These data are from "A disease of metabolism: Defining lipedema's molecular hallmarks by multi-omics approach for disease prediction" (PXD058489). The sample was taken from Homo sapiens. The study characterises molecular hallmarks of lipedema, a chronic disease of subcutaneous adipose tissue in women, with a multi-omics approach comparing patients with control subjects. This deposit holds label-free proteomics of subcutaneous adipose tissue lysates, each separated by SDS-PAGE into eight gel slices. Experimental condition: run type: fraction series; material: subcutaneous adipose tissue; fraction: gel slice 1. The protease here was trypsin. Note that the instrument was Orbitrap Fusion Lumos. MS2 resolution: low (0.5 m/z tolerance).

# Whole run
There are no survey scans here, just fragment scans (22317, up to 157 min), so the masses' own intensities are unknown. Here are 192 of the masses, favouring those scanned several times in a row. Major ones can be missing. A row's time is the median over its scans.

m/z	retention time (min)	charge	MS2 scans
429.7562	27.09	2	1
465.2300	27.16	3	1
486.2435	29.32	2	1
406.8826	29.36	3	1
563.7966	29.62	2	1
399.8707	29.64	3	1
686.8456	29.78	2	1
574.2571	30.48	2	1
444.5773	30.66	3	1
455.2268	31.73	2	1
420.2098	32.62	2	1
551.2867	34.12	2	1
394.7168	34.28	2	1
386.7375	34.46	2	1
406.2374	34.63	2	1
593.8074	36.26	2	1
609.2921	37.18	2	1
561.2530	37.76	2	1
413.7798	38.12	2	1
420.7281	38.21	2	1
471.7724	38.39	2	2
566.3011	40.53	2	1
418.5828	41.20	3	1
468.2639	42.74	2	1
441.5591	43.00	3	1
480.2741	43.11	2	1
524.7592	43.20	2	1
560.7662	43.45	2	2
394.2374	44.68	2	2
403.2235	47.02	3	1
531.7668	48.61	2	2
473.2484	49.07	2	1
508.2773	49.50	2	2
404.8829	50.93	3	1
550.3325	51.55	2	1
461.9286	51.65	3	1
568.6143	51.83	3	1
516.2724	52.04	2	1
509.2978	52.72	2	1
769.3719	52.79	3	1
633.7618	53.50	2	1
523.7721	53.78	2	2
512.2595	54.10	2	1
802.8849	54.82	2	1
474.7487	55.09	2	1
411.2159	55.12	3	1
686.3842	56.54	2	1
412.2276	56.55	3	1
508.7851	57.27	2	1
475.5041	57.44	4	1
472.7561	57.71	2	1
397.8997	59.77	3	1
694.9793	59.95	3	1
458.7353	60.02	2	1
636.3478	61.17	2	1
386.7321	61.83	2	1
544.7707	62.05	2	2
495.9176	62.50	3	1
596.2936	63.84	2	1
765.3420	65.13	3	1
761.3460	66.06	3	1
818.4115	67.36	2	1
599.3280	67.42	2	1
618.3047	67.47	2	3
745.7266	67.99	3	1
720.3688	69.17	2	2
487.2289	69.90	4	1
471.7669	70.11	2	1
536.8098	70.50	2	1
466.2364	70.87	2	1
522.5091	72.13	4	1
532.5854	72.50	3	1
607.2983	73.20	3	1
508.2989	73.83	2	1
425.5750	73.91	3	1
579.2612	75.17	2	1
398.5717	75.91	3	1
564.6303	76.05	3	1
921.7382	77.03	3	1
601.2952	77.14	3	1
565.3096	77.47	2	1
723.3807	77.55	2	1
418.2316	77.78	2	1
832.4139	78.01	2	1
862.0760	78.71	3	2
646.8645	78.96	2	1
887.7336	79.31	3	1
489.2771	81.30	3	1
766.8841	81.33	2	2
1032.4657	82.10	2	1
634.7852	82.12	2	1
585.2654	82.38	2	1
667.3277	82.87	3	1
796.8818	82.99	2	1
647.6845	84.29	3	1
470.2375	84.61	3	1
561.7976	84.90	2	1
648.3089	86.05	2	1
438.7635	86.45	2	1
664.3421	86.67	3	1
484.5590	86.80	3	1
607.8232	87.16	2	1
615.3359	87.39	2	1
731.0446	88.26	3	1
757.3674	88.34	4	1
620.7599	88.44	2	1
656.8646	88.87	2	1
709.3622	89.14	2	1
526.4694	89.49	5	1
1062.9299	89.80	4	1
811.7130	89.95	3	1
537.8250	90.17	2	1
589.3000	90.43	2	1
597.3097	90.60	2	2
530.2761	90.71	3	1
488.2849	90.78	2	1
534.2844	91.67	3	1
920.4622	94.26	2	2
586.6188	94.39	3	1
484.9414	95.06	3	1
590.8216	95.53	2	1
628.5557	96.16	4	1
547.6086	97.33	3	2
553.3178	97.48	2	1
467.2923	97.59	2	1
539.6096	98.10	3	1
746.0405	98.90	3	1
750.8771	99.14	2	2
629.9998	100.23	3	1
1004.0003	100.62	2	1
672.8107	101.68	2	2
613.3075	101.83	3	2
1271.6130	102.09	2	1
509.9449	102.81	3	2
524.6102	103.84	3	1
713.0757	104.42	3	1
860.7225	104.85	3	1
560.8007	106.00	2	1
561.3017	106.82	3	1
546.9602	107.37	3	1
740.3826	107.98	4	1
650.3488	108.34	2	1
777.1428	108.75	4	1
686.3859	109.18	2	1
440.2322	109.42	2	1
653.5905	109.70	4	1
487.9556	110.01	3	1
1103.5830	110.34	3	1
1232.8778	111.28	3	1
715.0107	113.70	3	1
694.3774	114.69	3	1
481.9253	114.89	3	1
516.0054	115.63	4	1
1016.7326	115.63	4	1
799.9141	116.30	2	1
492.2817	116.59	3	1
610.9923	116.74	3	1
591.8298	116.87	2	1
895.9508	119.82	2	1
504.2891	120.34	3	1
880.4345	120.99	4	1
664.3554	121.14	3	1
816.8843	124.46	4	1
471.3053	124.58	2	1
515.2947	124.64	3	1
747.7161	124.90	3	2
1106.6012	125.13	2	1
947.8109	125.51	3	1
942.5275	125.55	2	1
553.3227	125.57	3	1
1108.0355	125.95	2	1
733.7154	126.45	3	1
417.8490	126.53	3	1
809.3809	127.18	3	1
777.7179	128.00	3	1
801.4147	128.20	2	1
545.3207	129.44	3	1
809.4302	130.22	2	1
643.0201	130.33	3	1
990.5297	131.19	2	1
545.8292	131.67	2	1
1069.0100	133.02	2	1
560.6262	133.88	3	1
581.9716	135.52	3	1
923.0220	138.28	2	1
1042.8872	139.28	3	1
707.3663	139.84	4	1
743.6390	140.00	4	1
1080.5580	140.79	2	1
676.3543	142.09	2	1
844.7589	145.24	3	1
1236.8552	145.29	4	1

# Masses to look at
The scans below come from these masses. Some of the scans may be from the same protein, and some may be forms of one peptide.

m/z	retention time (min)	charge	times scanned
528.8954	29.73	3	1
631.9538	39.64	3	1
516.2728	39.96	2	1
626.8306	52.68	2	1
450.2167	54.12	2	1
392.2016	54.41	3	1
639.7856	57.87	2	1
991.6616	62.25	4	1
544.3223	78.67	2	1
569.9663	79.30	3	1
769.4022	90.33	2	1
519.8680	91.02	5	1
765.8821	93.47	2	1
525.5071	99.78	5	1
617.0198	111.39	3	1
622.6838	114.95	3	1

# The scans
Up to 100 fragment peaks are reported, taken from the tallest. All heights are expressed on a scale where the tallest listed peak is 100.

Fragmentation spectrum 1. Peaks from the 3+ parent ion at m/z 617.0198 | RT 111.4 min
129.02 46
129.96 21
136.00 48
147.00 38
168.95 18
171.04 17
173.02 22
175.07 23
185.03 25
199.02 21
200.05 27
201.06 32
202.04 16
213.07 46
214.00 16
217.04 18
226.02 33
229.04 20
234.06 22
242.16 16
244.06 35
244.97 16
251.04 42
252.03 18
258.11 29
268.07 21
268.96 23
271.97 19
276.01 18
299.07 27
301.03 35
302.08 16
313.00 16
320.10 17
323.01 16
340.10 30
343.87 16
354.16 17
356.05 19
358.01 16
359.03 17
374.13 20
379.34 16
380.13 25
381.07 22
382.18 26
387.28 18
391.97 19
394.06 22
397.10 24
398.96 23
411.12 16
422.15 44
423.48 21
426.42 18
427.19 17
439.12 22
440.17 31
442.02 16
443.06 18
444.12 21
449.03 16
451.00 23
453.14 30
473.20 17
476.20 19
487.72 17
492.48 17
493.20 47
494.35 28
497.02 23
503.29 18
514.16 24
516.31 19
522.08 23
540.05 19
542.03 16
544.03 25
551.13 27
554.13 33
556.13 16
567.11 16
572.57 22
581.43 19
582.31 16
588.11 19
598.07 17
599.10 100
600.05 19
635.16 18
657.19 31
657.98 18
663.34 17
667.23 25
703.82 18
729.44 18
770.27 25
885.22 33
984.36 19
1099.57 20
Peak labels:
y1 +K 147.00
y2 +P 244.06
y3 +G 301.03
y6 +DLK 657.19
y7 +L 770.27
y8 2+ +D 443.06
y9 +V 984.36
y9 2+ 493.20
y11 2+ +PD 599.10
b2 +AP 168.95
b3 +K(carb) 340.10
b4 +I 453.14
y1-H2O 129.02
y2-H2O 226.02
y4-H2O 411.12
What it could be: {"APK(carb)ISIPDVDLDLKGPK": "90%"}
Source protein: Neuroblast differentiation-associated protein AHNAK (AHNAK, Q09666)

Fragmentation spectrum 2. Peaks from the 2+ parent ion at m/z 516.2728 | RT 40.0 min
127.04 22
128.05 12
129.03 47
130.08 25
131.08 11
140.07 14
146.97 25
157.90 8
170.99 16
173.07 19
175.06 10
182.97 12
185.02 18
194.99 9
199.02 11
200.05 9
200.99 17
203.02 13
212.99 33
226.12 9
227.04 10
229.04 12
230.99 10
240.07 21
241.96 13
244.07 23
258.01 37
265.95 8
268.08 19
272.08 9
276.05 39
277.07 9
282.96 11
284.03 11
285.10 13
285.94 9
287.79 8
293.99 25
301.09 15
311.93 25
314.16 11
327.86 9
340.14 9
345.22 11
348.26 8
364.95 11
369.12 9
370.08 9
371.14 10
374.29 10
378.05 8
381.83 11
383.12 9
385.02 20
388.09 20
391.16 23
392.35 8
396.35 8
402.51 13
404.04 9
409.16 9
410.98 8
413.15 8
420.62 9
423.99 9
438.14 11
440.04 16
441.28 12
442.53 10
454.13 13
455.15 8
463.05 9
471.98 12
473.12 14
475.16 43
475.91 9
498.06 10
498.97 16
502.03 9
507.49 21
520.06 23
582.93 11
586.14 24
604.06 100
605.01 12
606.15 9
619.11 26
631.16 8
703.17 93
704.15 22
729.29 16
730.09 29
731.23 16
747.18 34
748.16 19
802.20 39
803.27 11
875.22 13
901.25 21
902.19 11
Peak labels:
y1 +K 146.97
y2 +E 276.05
y3 +D 391.16
y6 +AAA 604.06
y7 +V 703.17
b2 +EA 200.99
y1-H2O 129.03
b2-H2O 182.97
a2 173.07
a3 301.09
y2-H2O or y5-H2O 2+ 258.01
y3 isotope 392.35
y6 isotope 605.01
y7 isotope 704.15
What it could be: {"EAKVAAADEK": "99%"}
Source protein: Serine/threonine-protein kinase TAO3 (TAOK3, Q9H2K8)

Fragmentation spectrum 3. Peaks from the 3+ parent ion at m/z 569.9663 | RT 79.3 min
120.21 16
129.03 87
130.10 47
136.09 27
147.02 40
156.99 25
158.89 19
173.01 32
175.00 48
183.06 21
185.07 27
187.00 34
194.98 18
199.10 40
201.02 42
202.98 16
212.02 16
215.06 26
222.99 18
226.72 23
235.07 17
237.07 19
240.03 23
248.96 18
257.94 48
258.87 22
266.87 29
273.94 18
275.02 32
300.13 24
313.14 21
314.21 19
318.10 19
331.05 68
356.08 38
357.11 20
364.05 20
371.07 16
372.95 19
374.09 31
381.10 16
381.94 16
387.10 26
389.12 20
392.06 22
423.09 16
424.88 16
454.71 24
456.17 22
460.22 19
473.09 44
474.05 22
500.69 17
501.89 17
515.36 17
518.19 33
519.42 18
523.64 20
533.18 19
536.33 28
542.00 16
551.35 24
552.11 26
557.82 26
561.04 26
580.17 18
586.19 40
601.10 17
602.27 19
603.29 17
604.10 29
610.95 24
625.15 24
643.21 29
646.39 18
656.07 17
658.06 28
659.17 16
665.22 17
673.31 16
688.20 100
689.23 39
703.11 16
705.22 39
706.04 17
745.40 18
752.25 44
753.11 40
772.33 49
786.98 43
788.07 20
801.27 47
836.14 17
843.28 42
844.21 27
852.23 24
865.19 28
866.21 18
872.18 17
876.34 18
Peak labels:
y1 +R 175.00
y3 +TL 389.12
y4 +E 518.19
y5 +M(ox) 665.22
y6 +S 752.25
y9 2+ +EAL 533.18
b2 +HH 275.02
b3 +V 374.09
b4 +V 473.09
b4 2+ 237.07
b5 +L 586.19
b6 +G 643.21
b7 +E 772.33
b8 +A 843.28
y1-H2O 156.99
b3-H2O 356.08
b8 isotope 844.21
What it could be: {"HHVVLGEALSM(ox)ETLR": "99%"}
Source protein: Stabilin-1 (STAB1, Q9NY15)

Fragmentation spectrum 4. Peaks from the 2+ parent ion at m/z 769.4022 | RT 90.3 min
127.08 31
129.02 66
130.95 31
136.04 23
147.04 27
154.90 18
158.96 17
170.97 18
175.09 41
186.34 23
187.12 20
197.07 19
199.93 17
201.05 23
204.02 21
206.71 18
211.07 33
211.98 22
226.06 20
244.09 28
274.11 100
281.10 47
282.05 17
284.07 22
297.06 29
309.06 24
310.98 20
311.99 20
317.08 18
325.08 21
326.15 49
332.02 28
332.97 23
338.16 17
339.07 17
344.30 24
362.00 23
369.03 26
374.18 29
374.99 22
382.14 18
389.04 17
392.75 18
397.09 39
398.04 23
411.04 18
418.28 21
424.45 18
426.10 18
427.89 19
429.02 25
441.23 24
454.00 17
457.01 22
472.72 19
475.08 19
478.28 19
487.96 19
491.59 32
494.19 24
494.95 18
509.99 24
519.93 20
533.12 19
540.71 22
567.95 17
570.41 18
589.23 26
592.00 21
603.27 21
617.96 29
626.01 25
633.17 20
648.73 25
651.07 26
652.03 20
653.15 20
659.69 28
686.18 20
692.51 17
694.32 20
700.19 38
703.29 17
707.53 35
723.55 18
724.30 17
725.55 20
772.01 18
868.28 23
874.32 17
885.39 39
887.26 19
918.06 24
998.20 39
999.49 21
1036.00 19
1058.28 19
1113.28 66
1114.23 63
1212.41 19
Peak labels:
y1 +R 175.09
y2 +V 274.11
y3 +D 389.04
y5 +DV 603.27
y6 +P 700.19
y8 +NA 885.39
y11 +VDI 1212.41
y12 2+ +K(carb) 692.51
b2 +GP 154.90
b3 +K(carb) 326.15
b3-NH3 309.06
a2 127.08
What it could be: {"GPK(carb)VDINAPDVDVR": "90%"}
Source protein: Neuroblast differentiation-associated protein AHNAK (AHNAK, Q09666)

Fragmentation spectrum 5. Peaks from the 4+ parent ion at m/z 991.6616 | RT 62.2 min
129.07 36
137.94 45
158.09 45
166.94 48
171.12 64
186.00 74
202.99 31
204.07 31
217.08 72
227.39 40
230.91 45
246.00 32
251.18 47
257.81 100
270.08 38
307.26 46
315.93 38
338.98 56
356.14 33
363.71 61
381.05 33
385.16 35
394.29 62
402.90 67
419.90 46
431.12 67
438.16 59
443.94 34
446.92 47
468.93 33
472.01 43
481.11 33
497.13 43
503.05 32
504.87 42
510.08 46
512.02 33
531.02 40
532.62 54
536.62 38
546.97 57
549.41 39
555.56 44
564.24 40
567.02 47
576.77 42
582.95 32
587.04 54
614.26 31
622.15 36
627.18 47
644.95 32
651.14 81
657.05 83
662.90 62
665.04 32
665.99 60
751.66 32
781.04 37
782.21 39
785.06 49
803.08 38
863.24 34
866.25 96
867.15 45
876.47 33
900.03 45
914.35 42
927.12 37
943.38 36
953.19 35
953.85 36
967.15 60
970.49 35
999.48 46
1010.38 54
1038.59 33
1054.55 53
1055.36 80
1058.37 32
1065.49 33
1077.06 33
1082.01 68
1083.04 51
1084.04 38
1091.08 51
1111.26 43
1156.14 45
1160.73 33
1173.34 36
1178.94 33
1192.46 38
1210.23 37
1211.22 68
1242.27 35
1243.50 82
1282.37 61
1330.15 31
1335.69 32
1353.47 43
Peak labels:
y4 419.90
y6 +GS 564.24
y7 +S 651.14
y9 +SQ 866.25
y10 +S 953.19
y13 +STT 1242.27
b6 665.99
b7 +D 781.04
b9 +AD 967.15
b11 +DE 1211.22
b13 +AA 1353.47
b12 or b25 2+ 1282.37
y9 isotope 867.15
What it could be: {"LHSAEQDADDEAADDTDDTSSVTSSASSTTSSQSGSGTSR": "90%"}
Source protein: (E3-independent) E2 ubiquitin-conjugating enzyme (UBE2O, Q9C0C9)

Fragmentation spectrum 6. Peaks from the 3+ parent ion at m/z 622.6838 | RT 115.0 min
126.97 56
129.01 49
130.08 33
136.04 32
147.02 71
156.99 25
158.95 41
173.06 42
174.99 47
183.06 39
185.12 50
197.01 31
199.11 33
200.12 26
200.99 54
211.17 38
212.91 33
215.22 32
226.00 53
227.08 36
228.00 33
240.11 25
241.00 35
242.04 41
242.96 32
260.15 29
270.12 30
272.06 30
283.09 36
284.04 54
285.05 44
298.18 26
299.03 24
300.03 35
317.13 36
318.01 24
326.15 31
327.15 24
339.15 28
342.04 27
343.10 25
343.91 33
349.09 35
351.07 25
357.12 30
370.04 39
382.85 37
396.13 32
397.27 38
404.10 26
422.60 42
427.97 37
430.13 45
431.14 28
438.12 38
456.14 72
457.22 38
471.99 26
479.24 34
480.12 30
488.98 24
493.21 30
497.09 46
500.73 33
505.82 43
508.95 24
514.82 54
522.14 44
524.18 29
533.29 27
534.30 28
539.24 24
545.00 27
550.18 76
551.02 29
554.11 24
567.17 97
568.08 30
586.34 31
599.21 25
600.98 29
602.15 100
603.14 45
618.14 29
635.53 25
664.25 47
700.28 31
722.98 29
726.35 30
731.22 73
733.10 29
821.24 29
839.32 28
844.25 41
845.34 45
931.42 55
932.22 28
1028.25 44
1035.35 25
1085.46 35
Peak labels: nothing assigned
What it could be: no confident match

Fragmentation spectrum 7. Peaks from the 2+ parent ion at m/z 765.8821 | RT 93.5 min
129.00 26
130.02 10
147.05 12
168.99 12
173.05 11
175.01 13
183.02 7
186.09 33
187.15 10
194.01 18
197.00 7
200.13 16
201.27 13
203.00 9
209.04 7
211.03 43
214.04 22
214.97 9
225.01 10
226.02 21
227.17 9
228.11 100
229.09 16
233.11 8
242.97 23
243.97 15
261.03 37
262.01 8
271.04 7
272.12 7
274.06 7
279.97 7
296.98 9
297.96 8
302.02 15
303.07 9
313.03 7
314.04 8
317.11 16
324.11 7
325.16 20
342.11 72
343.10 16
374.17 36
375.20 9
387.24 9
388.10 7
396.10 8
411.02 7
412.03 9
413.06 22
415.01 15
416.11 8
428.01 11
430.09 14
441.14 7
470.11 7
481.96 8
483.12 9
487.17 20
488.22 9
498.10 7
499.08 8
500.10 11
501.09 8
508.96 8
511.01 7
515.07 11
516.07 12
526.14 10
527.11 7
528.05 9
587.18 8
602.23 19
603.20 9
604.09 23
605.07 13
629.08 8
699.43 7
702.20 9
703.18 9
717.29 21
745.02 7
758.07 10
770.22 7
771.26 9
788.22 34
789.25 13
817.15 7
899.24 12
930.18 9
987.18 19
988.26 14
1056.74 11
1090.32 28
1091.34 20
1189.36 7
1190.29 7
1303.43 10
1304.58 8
Peak labels: nothing assigned
What it could be: no confident match

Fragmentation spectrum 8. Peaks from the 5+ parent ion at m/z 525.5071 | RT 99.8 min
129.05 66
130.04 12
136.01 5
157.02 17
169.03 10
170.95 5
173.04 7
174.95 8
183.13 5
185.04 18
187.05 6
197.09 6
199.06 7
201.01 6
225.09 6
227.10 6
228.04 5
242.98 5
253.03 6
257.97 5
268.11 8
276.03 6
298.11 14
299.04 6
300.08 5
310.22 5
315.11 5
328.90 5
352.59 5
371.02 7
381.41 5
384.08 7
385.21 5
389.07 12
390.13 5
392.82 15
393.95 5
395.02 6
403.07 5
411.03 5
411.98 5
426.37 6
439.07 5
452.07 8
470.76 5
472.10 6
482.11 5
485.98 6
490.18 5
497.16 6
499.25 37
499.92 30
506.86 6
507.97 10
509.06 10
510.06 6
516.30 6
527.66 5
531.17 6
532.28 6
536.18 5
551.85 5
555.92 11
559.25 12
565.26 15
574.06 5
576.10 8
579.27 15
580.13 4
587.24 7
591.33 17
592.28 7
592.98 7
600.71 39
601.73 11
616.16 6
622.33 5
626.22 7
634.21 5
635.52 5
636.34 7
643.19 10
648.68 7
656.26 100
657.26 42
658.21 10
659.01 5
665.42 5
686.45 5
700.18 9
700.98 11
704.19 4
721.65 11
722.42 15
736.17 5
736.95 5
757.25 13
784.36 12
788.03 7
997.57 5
Peak labels:
y1 +R 174.95
y2 +T 276.03
y3 +L 389.07
y5 +AV 559.25
y6 +P 656.26
y7 +K 784.36
y7 2+ 392.82
y10 +GGV 997.57
y10 2+ 499.25
y12 2+ +AL 591.33
b2 +AL 185.04
b3 +L 298.11
b9 2+ 507.97
b11 2+ +GE 600.71
b13 2+ +LE 721.65
b14 2+ +A 757.25
b5-NH3 565.26
a2 or y1-H2O 157.02
What it could be: {"ALLLK(carb)HSHAGELEALGGVKPAVLTR": "85%"}
Source protein: Band 3 anion transport protein (SLC4A1, P02730)

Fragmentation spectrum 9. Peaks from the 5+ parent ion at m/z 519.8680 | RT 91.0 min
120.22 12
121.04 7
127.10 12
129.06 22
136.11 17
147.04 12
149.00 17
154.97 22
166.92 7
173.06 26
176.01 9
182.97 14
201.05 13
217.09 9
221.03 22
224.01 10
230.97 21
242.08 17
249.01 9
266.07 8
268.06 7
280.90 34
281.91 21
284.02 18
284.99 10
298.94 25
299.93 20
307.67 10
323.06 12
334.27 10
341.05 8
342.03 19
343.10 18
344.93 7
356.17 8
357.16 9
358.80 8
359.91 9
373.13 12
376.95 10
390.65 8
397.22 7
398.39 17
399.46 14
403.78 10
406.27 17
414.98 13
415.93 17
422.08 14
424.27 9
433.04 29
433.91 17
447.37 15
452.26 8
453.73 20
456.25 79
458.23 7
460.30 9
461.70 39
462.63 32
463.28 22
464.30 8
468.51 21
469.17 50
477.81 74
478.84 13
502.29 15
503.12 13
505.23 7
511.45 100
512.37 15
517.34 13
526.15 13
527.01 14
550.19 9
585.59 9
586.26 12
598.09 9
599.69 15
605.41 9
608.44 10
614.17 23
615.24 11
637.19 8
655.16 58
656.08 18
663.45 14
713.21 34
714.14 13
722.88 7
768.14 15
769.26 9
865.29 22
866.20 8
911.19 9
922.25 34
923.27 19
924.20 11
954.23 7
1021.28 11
Peak labels:
y1 +K 147.04
y2 +H 284.02
y5 +GGA 469.17
y6 +E 598.09
y7 +G 655.16
y9 +PL 865.29
y10 +G 922.25
y10 2+ 461.70
y11 2+ +V 511.45
b5 614.17
b5 2+ 307.67
b6 +V 713.21
b6 2+ 357.16
b9 +PGS 954.23
b9 2+ 477.81
b11 2+ +PF 599.69
y2-H2O 266.07
y7-H2O 637.19
b5 isotope 615.24
y7 isotope 656.08
b6 isotope 714.14
y9 isotope 866.20
y10 isotope 923.27
What it could be: {"YKGQHVPGSPFQFTVGPLGEGGAHK": "99%"}
Source protein: Filamin-A (FLNA, P21333)

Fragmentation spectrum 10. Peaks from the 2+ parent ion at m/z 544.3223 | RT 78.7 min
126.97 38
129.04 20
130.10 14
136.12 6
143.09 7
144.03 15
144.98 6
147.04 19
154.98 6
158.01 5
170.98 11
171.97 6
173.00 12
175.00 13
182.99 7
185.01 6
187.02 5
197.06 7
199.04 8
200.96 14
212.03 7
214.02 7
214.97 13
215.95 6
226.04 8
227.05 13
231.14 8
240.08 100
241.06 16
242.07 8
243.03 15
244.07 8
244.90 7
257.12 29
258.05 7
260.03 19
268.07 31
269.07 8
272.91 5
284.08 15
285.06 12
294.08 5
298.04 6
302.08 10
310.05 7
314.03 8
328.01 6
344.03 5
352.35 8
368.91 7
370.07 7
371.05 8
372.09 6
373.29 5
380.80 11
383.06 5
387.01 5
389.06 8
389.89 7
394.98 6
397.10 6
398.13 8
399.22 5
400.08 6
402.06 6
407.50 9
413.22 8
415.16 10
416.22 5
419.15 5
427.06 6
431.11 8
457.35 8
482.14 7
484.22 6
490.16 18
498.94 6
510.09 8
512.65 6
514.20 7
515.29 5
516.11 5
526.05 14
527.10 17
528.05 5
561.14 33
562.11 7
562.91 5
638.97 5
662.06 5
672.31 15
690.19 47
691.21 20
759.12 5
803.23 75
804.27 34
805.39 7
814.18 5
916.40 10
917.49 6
Peak labels:
y1 +R 175.00
y4 +PRV 527.10
y5 +Y 690.19
y6 +N 804.27
b2 +GL 170.98
b3 +L 284.08
b4 +N 398.13
b5 +Y 561.14
b8 2+ +PRV 457.35
y4 isotope 528.05
b5 isotope 562.11
y5 isotope 691.21
y6 isotope 805.39
What it could be: {"GLLNYPRVR": "99%"}
Source protein: Malonyl-CoA-acyl carrier protein transacylase, mitochondrial (MCAT, Q8IVS2)

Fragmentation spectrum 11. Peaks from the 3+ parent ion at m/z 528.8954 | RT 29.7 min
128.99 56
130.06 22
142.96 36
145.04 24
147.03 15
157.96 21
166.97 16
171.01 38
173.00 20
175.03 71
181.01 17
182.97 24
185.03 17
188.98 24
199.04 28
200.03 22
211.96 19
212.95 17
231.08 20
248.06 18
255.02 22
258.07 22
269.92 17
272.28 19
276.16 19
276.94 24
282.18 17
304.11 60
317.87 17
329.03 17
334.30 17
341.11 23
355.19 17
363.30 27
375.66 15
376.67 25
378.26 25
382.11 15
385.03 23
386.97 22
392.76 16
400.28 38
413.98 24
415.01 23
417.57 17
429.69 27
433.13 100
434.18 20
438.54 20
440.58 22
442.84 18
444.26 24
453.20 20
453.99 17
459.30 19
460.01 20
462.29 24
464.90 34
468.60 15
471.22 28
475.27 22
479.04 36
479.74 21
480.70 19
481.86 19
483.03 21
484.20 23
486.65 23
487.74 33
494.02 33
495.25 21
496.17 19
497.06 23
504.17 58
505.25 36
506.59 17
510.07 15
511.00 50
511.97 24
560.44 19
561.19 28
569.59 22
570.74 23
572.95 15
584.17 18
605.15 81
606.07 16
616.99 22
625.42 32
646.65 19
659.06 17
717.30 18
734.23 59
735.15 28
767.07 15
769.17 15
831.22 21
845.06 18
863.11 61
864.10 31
Peak labels:
y1 +R 175.03
y2 +E 304.11
y3 +E 433.13
y4 +A 504.17
y5 +T 605.15
y6 +E 734.23
b2-H2O 199.04
a2 188.98
y3 isotope 434.18
y5 isotope 606.07
y6 isotope 735.15
What it could be: {"ESTEM(ox)KEETAEER": "99%"}
Source protein: E3 ubiquitin-protein ligase RNF123 (RNF123, Q5XPI4)

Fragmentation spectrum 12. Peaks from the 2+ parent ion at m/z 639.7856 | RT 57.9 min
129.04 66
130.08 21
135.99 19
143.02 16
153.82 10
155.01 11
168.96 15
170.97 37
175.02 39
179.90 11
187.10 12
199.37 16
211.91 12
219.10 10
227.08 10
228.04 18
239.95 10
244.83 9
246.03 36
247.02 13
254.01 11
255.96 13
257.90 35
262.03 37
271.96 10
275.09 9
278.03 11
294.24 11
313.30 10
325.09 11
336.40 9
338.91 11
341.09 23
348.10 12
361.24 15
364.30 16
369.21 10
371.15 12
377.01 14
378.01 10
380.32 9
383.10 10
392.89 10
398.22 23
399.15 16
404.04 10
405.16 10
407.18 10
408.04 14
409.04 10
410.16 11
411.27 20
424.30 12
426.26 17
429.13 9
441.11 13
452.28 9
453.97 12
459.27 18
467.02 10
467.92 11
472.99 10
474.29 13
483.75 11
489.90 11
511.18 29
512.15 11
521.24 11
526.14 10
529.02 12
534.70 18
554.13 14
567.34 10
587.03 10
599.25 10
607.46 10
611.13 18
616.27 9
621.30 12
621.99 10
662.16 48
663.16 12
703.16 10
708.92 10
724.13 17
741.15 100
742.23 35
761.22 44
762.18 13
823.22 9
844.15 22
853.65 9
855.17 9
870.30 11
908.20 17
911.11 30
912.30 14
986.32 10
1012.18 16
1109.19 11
Peak labels:
y1 +R 175.02
y2 +A 246.03
y6 662.16
y7 +V 761.22
y8 +M(ox) 908.20
b2 +AG 129.04
b3 +E 257.90
b4 +L 371.15
y2-H2O 228.04
b3-H2O 239.95
y6 isotope 663.16
y7 isotope 762.18
What it could be: {"AGELM(ox)VGEDDAR": "99%"}
Source protein: Stabilin-1 (STAB1, Q9NY15)

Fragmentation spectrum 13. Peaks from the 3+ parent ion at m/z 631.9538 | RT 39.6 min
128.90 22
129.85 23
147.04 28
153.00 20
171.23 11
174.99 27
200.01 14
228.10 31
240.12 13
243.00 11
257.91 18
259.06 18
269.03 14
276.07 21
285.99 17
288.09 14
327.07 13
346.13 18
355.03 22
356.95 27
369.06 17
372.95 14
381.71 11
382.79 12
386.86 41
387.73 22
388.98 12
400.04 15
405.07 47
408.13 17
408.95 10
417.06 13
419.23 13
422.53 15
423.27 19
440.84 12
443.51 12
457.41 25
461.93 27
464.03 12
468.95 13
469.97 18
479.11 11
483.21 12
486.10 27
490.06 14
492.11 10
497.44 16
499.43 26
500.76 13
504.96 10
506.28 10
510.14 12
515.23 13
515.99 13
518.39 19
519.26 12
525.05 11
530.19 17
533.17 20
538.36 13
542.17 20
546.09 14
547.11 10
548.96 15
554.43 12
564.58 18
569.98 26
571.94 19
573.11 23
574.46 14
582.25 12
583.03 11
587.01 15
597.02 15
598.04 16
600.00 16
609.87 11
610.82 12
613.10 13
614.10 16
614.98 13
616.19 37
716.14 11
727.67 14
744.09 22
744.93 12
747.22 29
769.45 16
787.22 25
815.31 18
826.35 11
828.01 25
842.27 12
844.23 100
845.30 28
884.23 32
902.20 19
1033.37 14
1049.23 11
Peak labels:
y1 +K 147.04
y3 +AQ 346.13
y4 +A 417.06
y8 844.23
b2 +ER 285.99
b3 +N 400.04
b5 +TD 616.19
b6 +Q 744.09
b7 +A 815.31
b8 +S 902.20
b9 +M(ox) 1049.23
b9 2+ 525.05
b8-H2O 884.23
y7 or y14 2+ 747.22
b6 isotope 744.93
y8 isotope 845.30
What it could be: {"ERNTDQASM(ox)PDNTAAQK via the M+1 peak": "90%", "(pyro)-QQEAPVEEVGQAEEPDR": "5%"}
Source protein: Myosin-9 (MYH9, P35579) (or a close relative)

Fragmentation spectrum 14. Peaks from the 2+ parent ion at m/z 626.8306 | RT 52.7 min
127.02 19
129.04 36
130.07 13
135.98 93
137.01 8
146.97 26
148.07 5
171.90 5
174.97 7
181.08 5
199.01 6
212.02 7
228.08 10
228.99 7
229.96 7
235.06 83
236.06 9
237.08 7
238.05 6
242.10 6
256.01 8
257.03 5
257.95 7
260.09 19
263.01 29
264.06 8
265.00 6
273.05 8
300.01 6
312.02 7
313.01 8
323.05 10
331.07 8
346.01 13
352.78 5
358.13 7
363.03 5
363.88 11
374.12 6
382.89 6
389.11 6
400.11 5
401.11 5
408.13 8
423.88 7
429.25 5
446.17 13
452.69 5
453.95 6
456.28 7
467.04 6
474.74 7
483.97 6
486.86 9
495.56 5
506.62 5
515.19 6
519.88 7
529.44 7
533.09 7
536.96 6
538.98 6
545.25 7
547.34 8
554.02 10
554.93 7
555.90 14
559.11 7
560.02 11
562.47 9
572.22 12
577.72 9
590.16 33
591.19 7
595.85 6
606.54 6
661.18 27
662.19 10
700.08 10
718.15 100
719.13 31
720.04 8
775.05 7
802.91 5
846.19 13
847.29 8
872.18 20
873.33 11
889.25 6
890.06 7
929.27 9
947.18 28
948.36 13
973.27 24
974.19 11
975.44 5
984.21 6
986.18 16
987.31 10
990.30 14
Peak labels:
y1 +K 146.97
y2 +L 260.09
y3 +E 389.11
y4 +G 446.17
y5 +S 533.09
y6 +G 590.16
y7 +A 661.18
y8 +G 718.15
y9 +K(carb) 889.25
y10 +T 990.30
b2 +VY 263.01
y1-H2O 129.04
y2-H2O 242.10
y5-H2O 515.19
b3-H2O 346.01
b9-H2O 846.19
a2 235.06
immonium Y 135.98
y6 isotope 591.19
y7 isotope 662.19
y8 isotope 719.13
What it could be: {"VYTK(carb)GAGSGELK": "90%"}
Source protein: Filamin-A (FLNA, P21333)

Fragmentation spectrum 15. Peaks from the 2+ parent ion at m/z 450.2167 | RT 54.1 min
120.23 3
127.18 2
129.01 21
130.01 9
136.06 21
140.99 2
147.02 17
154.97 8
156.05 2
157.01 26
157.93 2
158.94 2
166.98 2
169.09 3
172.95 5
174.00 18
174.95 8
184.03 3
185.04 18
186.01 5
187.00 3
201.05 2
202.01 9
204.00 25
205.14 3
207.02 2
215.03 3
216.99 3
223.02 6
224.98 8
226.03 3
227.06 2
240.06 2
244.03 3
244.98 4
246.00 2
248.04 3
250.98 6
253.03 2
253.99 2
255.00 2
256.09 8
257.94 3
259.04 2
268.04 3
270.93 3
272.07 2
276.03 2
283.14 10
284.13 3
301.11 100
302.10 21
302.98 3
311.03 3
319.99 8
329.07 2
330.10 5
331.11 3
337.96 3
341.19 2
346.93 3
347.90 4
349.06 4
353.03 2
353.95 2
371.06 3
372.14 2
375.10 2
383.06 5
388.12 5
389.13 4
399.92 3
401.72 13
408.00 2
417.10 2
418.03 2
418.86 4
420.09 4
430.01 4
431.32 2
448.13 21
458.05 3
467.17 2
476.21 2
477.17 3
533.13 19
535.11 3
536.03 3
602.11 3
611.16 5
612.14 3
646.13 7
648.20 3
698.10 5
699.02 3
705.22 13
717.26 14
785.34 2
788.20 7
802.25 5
Peak labels:
y1 +K 147.02
y2 +G 204.00
y3 +P 301.11
y4 +F 448.13
y7 +SSY 785.34
b2 +NS 202.01
y1-H2O 129.01
y3-H2O 283.14
b2-H2O 184.03
b2-NH3 185.04
a2 174.00
immonium Y 136.06
What it could be: {"NSSYFPGK": "99%"}
Source protein: Band 3 anion transport protein (SLC4A1, P02730)

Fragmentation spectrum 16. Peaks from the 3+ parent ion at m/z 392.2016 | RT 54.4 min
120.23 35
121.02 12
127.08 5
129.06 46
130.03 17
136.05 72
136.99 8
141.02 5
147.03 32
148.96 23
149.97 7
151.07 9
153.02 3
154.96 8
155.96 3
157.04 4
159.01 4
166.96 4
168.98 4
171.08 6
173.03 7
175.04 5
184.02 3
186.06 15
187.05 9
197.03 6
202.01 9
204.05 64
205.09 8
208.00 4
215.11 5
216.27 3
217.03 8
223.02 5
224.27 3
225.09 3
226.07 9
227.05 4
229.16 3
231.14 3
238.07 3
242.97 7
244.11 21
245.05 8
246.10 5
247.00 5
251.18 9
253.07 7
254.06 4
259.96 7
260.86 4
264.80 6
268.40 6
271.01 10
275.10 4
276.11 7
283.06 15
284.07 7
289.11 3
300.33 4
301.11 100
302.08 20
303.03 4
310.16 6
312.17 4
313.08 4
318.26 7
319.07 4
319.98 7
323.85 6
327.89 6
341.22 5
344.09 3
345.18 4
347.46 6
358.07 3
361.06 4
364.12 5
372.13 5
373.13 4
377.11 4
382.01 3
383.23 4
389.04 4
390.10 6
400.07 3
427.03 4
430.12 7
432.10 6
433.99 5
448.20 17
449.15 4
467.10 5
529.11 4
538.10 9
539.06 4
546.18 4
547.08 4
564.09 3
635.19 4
Compared with scan 15, this peptide measures about 275.16 Da heavier. The peaks in common include scan 15's y1, y2, y3 and y4.
Peak labels:
y1 +K 147.03
y2 +G 204.05
y3 +P 301.11
y3 2+ 151.07
y4 +F 448.20
b2 +FK 276.11
b3 +N 390.10
y1-H2O 129.06
y2-H2O 186.06
y3-H2O or b5 2+ 283.06
immonium F 120.23
immonium Y 136.05
y4 isotope 449.15
What it could be: {"FKNSSYFPGK": "99%"}
Source protein: Band 3 anion transport protein (SLC4A1, P02730)

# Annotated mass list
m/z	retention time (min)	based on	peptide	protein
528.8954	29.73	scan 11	ESTEM(ox)KEETAEER	RNF123
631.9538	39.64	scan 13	ERNTDQASM(ox)PDNTAAQK via the M+1 peak	MYH9 (or a close relative)
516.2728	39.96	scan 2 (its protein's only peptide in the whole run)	EAKVAAADEK	TAOK3 (rests on one peptide)
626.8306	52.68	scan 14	VYTK(carb)GAGSGELK	FLNA
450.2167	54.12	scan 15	NSSYFPGK	SLC4A1
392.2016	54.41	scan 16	FKNSSYFPGK	SLC4A1
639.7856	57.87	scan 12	AGELM(ox)VGEDDAR	STAB1
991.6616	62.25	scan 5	LHSAEQDADDEAADDTDDTSSVTSSASSTTSSQSGSGTSR	UBE2O
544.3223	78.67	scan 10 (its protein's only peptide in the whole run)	GLLNYPRVR	MCAT (rests on one peptide)
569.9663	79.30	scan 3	HHVVLGEALSM(ox)ETLR	STAB1
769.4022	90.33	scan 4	GPK(carb)VDINAPDVDVR	AHNAK
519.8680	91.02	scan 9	YKGQHVPGSPFQFTVGPLGEGGAHK	FLNA
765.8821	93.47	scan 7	not assigned	-
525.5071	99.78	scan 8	ALLLK(carb)HSHAGELEALGGVKPAVLTR	SLC4A1
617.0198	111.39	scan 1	APK(carb)ISIPDVDLDLKGPK	AHNAK
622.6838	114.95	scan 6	not assigned	-

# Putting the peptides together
- Scans 1 and 4: 2 peptides of Neuroblast differentiation-associated protein AHNAK (AHNAK, Q09666). These scans cover residues 3911-3924 and 4846-4862 of its 5890 residues.
- Scans 3 and 12: 2 peptides of Stabilin-1 (STAB1, Q9NY15). These scans cover residues 1189-1203 and 1833-1844 of its 2570 residues.
- Scans 8, 15 and 16: 3 peptides of Band 3 anion transport protein (SLC4A1, P02730). These scans cover residues 156-180 and 591-600 of its 911 residues.
- Scans 9 and 14: 2 peptides of Filamin-A (FLNA, P21333). These scans cover residues 505-516 and 2216-2240 of its 2647 residues.